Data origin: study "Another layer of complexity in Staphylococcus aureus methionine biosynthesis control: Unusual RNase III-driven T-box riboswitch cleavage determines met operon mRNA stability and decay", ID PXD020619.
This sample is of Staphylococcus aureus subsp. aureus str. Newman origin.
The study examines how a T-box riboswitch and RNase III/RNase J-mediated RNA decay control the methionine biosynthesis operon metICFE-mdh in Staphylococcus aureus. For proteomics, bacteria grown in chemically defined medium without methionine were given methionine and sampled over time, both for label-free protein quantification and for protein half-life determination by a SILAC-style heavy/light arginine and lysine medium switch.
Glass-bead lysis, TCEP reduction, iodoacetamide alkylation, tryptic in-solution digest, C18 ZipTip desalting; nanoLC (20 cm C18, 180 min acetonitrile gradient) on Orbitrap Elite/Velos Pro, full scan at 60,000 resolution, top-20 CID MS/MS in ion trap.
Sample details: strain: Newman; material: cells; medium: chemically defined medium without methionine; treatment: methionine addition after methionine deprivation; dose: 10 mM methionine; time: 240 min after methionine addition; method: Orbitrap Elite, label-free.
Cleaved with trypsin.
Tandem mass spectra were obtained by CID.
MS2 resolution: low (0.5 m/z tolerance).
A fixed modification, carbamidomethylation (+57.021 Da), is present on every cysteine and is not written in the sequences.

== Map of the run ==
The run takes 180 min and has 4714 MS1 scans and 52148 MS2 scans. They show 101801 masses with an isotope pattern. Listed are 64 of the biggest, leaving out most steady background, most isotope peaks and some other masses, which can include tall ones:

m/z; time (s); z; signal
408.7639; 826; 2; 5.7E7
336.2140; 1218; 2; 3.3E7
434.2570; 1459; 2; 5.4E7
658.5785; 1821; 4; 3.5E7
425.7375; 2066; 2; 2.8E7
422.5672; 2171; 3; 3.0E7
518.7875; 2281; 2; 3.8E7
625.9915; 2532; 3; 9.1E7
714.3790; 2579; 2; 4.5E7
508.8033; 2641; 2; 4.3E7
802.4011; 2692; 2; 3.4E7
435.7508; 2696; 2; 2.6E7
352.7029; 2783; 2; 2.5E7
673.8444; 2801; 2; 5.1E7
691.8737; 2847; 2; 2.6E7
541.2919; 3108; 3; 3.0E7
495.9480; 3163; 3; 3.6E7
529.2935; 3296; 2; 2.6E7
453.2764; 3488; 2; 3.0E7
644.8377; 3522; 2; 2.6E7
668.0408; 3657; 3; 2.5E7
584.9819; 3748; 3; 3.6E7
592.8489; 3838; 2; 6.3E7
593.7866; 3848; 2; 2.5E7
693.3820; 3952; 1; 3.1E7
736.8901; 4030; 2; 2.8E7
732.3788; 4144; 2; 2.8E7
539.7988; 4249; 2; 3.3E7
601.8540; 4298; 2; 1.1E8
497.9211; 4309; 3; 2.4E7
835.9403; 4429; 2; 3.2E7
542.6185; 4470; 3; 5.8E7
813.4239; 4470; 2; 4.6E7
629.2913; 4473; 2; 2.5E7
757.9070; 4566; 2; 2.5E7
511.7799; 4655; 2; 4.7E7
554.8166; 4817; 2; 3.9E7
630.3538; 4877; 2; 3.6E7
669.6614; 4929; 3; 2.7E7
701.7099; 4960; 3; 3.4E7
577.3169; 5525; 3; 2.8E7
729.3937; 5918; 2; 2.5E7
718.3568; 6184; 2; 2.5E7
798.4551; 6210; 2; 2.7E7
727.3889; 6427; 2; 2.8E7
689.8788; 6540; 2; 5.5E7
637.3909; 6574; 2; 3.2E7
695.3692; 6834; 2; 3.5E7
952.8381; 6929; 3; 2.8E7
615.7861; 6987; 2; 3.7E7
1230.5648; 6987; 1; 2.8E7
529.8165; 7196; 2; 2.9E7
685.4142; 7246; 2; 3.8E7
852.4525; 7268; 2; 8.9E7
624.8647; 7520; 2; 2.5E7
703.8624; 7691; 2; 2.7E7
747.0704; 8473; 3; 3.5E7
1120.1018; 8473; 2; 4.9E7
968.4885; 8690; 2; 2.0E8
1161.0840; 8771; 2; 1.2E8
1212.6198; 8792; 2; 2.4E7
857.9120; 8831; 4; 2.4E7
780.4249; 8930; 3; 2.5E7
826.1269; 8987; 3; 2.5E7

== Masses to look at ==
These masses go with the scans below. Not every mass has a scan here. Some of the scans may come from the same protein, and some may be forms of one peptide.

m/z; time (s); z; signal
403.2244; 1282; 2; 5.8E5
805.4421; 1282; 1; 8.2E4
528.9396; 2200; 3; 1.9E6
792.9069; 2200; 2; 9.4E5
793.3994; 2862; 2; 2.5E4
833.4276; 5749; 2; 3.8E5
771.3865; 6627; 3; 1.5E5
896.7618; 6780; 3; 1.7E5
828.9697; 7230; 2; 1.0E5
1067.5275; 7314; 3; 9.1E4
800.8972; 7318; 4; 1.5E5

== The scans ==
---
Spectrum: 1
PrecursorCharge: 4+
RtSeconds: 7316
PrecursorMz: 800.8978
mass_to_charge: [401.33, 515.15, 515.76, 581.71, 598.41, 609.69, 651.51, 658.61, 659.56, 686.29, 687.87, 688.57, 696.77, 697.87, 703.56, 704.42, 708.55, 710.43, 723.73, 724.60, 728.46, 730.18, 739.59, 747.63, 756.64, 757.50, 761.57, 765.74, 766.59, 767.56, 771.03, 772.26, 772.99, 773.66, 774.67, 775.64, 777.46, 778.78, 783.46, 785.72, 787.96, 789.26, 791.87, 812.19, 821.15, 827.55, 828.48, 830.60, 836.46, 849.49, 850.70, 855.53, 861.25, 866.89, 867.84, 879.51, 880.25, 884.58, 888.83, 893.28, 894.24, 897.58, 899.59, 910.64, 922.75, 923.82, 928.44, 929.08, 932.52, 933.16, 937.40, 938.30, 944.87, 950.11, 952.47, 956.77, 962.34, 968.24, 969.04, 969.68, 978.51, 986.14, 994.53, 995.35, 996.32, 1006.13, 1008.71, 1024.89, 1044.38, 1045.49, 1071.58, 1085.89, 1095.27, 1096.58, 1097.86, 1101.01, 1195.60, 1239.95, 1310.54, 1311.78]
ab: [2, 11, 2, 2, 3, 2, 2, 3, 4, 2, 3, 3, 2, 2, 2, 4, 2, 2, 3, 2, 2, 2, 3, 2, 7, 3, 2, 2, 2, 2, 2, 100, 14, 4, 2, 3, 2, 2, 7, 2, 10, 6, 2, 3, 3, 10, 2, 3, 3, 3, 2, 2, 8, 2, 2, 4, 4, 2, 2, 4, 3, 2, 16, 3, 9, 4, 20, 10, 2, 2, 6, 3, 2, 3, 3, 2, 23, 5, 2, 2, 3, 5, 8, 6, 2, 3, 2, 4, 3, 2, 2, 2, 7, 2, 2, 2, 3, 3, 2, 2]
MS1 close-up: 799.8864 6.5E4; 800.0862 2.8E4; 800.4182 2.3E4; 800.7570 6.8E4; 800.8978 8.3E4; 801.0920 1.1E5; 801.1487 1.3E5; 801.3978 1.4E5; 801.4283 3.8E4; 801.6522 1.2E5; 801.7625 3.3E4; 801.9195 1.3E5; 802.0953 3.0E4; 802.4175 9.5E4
Ions assigned: y7 or y14++ = 772.26, y24+++ = 899.59, y21+++ = 772.99, y14+++ = 515.15, y23+++ = 861.25, y18++ = 994.53, y16++ = 879.51
Potential peptides:
1. EGMTSDTYTKVDDSQPAFINDILKVEGVK (99%)
Source protein: Uncharacterized protein (NWMN_1341, A0A0H3KCR3)

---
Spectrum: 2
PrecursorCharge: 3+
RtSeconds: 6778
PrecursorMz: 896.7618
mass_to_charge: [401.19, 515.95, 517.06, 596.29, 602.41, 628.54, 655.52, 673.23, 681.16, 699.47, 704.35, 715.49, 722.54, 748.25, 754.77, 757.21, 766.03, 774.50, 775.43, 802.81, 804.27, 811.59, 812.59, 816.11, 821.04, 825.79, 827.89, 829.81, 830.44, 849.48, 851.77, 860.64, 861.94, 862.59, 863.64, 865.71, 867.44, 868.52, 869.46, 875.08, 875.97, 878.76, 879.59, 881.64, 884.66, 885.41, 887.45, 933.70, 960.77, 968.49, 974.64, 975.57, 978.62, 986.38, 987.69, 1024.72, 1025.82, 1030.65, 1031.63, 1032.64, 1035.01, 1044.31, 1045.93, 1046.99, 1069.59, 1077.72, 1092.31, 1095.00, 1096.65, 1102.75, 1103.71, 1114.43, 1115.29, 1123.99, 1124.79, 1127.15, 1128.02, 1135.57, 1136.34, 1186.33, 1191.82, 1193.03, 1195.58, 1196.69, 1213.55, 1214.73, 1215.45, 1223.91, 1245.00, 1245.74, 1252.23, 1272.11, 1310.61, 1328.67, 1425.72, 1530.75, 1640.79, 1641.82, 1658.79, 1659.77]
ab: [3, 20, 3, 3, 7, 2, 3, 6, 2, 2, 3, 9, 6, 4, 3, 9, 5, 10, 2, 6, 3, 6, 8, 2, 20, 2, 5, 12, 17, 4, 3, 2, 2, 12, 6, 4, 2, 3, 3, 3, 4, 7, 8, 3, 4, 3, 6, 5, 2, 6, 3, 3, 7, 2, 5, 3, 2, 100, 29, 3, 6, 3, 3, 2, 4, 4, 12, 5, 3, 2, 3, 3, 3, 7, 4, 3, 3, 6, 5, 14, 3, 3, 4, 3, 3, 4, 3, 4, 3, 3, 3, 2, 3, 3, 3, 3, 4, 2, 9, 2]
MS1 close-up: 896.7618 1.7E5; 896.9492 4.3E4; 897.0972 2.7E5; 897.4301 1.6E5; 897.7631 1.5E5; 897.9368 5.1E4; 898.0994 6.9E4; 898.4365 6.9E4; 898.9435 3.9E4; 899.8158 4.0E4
Ions assigned: y9 = 1030.65, y9 isotope = 1031.63, y9++ = 515.95, b15-H2O++ = 821.04, y21++ = 1186.33, b15++ = 829.81, y19++ or b20-H2O++ = 1092.31, y7 = 862.59, b14-H2O++ or b14-NH3++ = 757.21, b15 = 1658.79, y6 = 715.49, y5 = 602.41, y7 isotope = 863.64, y8 = 933.70, b11-H2O = 1195.58, b15-H2O = 1640.79, b12-H2O = 1310.61, b4-H2O = 401.19, b8 = 885.41, b11 = 1213.55, b7-H2O = 704.35, b11-H2O isotope = 1196.69, b12 = 1328.67, y11 = 1245.74, b14 = 1530.75, b15-H2O isotope = 1641.82, b9 = 986.38, b15 isotope = 1659.77
Potential peptides:
1. EGMTSDTYTKVDDSQPAFINDILK (99%)
Source protein: Uncharacterized protein (NWMN_1341, A0A0H3KCR3)

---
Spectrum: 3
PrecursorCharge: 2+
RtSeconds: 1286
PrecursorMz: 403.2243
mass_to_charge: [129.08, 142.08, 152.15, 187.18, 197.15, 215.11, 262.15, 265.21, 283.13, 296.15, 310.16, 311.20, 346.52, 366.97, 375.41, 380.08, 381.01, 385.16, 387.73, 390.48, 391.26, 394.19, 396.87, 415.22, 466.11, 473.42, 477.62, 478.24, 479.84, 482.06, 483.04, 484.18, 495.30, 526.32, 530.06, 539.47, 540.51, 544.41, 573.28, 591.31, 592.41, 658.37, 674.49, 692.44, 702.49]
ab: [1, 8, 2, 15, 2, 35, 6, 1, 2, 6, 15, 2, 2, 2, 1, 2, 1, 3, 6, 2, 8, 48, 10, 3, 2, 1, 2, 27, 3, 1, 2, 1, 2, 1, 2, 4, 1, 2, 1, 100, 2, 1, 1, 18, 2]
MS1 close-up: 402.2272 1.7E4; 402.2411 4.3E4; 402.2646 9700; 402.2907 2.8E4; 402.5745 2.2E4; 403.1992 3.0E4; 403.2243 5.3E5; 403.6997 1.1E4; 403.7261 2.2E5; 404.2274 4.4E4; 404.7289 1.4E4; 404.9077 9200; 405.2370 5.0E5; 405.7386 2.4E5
Ions assigned: y5 = 591.31, prec-H2O++ = 394.19, b2 = 215.11, y4 = 478.24, y6 = 692.44, b3-H2O = 310.16, a2 = 187.18, y3 = 391.26, y5++ = 296.15, y2 = 262.15, b4 = 415.22, b2-H2O = 197.15, y5 isotope = 592.41
Potential peptides:
1. ITLSESR (99%)
Source protein: Uncharacterized protein (NWMN_1341, A0A0H3KCR3)

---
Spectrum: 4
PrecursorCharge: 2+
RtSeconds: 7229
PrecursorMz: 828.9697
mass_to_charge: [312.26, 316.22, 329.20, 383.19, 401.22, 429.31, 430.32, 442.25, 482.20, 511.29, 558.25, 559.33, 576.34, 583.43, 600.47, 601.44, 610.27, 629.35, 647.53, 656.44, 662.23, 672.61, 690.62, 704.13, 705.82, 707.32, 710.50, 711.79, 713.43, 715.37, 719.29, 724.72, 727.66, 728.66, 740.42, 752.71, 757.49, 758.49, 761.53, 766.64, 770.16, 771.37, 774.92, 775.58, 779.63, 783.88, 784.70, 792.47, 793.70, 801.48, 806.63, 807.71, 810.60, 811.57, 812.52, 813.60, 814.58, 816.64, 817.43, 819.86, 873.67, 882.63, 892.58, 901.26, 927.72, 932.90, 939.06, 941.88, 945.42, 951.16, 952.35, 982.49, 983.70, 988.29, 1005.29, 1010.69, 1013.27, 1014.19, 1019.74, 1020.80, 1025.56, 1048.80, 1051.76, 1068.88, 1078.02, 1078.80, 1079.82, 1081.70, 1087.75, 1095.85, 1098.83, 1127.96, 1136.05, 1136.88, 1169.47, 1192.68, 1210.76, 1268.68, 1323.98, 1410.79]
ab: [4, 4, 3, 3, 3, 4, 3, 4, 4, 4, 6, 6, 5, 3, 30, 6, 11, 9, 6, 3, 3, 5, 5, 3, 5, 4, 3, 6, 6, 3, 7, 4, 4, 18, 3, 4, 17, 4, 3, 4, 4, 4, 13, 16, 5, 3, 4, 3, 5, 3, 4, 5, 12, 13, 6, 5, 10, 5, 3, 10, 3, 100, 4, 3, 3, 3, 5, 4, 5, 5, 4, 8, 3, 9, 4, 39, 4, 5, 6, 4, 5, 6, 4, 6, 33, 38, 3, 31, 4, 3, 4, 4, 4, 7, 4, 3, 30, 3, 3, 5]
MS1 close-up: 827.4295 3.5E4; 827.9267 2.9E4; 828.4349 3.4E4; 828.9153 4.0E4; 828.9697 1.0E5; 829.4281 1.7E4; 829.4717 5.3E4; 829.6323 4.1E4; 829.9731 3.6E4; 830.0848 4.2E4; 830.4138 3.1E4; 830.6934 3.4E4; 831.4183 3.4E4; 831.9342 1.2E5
Ions assigned: y8 = 882.63, y9 = 1010.69, y10 = 1081.70, y11 = 1210.76, b7-H2O = 757.49, b7 = 775.58, prec-H2O++ = 819.86, b6-H2O = 629.35, b6 = 647.53, b5 = 576.34, y13 = 1410.79, y6 = 672.61, b10 = 1098.83, b3-H2O = 316.22, b4-H2O = 429.31
Potential peptides:
1. VFSIEAQPIIELAAR (99%)
Source protein: 4,4'-diapophytoene synthase (crtM, O07854)

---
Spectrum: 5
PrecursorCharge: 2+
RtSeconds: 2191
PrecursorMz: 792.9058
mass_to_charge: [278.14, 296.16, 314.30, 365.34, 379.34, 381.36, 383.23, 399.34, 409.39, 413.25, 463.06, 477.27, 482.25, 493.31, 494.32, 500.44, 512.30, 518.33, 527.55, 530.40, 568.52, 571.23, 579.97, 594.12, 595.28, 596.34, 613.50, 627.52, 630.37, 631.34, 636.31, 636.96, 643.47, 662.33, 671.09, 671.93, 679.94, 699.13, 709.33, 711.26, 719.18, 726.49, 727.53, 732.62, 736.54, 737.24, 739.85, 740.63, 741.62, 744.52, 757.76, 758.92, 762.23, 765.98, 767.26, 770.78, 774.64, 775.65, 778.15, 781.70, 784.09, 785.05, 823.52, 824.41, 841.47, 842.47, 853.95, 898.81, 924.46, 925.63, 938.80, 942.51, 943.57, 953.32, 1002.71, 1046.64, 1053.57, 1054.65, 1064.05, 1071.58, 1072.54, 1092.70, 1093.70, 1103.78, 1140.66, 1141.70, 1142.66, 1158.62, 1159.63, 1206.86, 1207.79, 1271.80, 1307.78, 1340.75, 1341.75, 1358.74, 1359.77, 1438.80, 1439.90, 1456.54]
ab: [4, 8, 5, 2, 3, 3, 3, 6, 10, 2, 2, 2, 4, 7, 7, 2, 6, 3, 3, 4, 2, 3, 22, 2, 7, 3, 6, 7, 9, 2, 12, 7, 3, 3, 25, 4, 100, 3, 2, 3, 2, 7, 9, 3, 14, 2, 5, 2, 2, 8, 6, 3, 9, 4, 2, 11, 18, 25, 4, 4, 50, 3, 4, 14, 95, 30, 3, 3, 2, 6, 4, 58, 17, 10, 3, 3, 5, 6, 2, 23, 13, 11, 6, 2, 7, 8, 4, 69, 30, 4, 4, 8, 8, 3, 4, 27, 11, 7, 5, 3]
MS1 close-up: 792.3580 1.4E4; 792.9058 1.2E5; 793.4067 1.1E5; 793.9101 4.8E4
Ions assigned: y12++ = 679.94, y7 = 841.47, y10 = 1158.62, y8 = 942.51, prec-H2O++ = 784.09, y10 isotope = 1159.63, y7 isotope = 842.47, y12 = 1358.74, y12-H2O++ = 671.09, y9 = 1071.58, y10++ = 579.97, y8 isotope = 943.57, y13++ = 736.54, y7-NH3 = 824.41, y9 isotope = 1072.54, y11++ = 636.31, b10 = 1092.70, y12 isotope = 1359.77, b4-H2O = 409.39, y5 = 630.37, b3-H2O = 296.16, b12 = 1307.78, y4 = 493.31, b13 = 1438.80, y10-H2O = 1140.66, a4 = 399.34, b10 isotope = 1093.70, b13 isotope = 1439.90, b3 = 314.30, y9-H2O = 1053.57, y2 = 278.14, y12-NH3 = 1341.75, y3 = 379.34, b6 = 643.47, y12-H2O = 1340.75, y8-H2O = 924.46, y5 isotope = 631.34
Potential peptides:
1. IISISETPNHNTMK (99%)
Source protein: Uncharacterized protein (NWMN_1341, A0A0H3KCR3)

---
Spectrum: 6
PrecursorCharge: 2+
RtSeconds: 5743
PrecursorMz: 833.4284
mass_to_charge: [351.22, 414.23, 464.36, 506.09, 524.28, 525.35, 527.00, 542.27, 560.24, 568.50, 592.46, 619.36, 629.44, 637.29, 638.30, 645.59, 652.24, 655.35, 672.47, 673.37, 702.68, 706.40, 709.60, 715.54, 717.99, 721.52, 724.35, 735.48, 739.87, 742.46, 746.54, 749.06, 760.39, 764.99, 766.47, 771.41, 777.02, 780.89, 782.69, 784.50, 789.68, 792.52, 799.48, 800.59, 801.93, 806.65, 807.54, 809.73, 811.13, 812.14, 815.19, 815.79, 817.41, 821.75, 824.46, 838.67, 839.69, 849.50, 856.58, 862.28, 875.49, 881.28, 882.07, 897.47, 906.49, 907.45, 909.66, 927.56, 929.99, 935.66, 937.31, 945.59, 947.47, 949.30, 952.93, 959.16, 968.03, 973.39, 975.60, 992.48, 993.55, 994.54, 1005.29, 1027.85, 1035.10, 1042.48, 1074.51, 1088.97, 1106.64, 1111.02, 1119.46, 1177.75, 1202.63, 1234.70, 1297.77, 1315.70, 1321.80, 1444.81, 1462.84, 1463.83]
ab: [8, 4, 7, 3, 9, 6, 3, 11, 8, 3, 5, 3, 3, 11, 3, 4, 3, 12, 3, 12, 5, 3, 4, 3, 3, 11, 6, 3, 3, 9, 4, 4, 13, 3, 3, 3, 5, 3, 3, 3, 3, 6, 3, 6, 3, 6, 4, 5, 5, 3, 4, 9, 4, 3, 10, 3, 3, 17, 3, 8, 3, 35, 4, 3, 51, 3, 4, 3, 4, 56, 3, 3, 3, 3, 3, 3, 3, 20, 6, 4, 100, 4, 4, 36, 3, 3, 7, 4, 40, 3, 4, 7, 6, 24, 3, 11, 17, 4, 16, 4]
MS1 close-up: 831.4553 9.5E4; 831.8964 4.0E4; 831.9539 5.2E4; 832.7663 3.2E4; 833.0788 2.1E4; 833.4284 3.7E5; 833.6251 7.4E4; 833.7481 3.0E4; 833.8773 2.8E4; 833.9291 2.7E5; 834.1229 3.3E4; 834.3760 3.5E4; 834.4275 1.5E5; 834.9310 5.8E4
Ions assigned: y10 = 993.55, y9 = 906.49, y11 = 1106.64, y13 = 1234.70, y14 = 1321.80, y8 = 849.50, b16 = 1462.84, b9 = 760.39, b8 = 673.37, b8-H2O = 655.35, b15 = 1315.70, y6 = 721.52, b7-H2O = 542.27, prec-H2O++ = 824.46, b9-H2O = 742.46, b7 = 560.24, y3 = 351.22, y12 = 1177.75, y4 = 464.36, b13 = 1074.51, y7 = 792.52, y10-H2O = 975.60, b14 = 1202.63, y5 = 592.46, y10 isotope = 994.54, b16-H2O = 1444.81, b5-H2O = 414.23, b10 = 817.41, b16 isotope = 1463.83, b15-H2O = 1297.77, b10-H2O = 799.48, y9 isotope = 907.45, b12 = 945.59, b12-H2O = 927.56
Potential peptides:
1. SSGLSGAISGGAEQLFGK (99%)
Source protein: Probable protein-export membrane protein SecG (secG, Q99VK3)

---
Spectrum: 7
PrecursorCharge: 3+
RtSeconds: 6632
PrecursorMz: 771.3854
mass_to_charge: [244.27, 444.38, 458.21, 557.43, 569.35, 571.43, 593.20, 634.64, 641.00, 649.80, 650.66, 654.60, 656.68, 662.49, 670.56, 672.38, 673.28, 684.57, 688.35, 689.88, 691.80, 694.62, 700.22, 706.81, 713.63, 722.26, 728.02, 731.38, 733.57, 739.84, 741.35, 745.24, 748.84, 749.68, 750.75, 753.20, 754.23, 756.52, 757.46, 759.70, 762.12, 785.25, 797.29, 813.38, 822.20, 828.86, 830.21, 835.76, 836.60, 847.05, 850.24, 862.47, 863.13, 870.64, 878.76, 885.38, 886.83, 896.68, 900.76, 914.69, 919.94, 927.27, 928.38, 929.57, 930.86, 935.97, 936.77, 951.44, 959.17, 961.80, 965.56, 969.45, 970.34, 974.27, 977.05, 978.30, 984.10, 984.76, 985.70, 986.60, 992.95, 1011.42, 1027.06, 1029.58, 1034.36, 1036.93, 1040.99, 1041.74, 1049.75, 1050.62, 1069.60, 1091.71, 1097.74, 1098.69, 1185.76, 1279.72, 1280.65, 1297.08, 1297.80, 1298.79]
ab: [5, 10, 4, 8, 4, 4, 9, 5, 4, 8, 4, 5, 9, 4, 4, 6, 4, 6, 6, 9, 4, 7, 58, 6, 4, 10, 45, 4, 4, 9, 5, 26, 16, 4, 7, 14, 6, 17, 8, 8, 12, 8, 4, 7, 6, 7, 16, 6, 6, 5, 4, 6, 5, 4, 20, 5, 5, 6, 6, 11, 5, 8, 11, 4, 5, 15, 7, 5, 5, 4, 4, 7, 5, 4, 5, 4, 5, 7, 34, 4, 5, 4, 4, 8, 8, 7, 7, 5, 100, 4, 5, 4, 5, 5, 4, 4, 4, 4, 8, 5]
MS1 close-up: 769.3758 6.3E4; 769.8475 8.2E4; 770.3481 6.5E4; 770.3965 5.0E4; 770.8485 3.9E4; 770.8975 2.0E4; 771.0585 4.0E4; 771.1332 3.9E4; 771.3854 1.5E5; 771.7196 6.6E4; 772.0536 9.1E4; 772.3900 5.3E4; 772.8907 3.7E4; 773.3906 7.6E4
Ions assigned: y17++ = 1049.75, y11++ or y17+++ = 700.22, b18+++ = 728.02, y16++ = 985.70, y14++ = 878.76, y12-NH3++ or y12-H2O++ = 748.84, y15++ = 928.38, b8 = 914.69, b17+++ = 689.88, y8 = 1029.58, b5 = 557.43, y6 = 785.25, y5 = 672.38, b6 = 670.56, y8-H2O = 1011.42, b4 = 458.21
Potential peptides:
1. TIKDVIEDIQKEDLCHENI (99%)
Source protein: Uncharacterized protein (NWMN_0558, A0A0H3K7A2)

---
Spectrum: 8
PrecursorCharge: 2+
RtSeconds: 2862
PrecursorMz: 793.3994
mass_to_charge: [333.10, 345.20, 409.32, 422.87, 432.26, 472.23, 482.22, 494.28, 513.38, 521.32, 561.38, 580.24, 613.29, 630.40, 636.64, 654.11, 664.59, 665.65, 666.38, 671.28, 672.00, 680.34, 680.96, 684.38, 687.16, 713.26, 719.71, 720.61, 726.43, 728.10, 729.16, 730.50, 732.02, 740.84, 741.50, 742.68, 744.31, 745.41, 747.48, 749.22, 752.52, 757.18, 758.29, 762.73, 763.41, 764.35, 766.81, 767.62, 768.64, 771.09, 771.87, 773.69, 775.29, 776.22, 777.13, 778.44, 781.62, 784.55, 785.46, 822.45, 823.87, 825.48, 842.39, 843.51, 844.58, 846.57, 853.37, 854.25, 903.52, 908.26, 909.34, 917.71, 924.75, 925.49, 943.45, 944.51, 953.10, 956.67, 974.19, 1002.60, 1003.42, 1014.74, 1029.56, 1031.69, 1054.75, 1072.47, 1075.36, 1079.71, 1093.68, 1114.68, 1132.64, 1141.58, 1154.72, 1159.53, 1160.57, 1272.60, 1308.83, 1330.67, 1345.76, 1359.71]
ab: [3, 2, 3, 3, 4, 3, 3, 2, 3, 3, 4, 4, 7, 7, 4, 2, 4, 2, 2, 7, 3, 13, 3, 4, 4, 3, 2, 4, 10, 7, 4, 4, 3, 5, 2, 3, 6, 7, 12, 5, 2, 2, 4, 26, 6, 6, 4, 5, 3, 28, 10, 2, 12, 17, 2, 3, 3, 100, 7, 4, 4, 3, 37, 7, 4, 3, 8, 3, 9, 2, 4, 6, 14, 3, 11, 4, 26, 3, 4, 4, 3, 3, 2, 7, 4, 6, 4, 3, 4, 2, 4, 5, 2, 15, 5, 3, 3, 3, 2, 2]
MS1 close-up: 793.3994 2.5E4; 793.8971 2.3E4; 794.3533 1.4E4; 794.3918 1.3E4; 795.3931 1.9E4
Ions assigned: prec-H2O++ = 784.55, y7 = 842.39, y10 = 1159.53, y12++ = 680.34, y8 = 943.45, b7-H2O = 726.43, y5 = 630.40, y5-NH3 = 613.29, y7 isotope = 843.51, y6 = 745.41, y9 = 1072.47, y10-H2O = 1141.58, y10 isotope = 1160.57, y8 isotope = 944.51, y8-H2O = 925.49, b4-H2O = 409.32, y11 = 1272.60, y12 = 1359.71
Potential peptides:
1. IISISETPN[Deamidated]HNTMK (90%)
2. IISISETPNHN[Deamidated]TMK (5%)
Source protein: Uncharacterized protein (NWMN_1341, A0A0H3KCR3)

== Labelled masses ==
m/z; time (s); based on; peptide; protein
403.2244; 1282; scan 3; ITLSESR; Uncharacterized protein (A0A0H3KCR3)
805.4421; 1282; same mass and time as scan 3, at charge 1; ITLSESR; Uncharacterized protein (A0A0H3KCR3)
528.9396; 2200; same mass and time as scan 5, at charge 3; IISISETPNHNTMK; Uncharacterized protein (A0A0H3KCR3)
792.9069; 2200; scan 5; IISISETPNHNTMK; Uncharacterized protein (A0A0H3KCR3)
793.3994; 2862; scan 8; IISISETPN[Deamidated]HNTMK (site uncertain); Uncharacterized protein (A0A0H3KCR3)
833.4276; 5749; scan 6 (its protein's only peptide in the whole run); SSGLSGAISGGAEQLFGK; secG (rests on one peptide)
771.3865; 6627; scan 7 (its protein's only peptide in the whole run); TIKDVIEDIQKEDLCHENI; Uncharacterized protein (A0A0H3K7A2) (rests on one peptide)
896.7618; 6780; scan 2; EGMTSDTYTKVDDSQPAFINDILK; Uncharacterized protein (A0A0H3KCR3)
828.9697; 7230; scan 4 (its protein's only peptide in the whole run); VFSIEAQPIIELAAR; crtM (rests on one peptide)
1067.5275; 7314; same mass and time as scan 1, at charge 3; EGMTSDTYTKVDDSQPAFINDILKVEGVK; Uncharacterized protein (A0A0H3KCR3)
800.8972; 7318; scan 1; EGMTSDTYTKVDDSQPAFINDILKVEGVK; Uncharacterized protein (A0A0H3KCR3)

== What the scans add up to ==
- Scans 1, 2, 3, 5 and 8: 4 peptides of Uncharacterized protein (NWMN_1341, A0A0H3KCR3). These scans cover residues 3-52 of its 83 residues.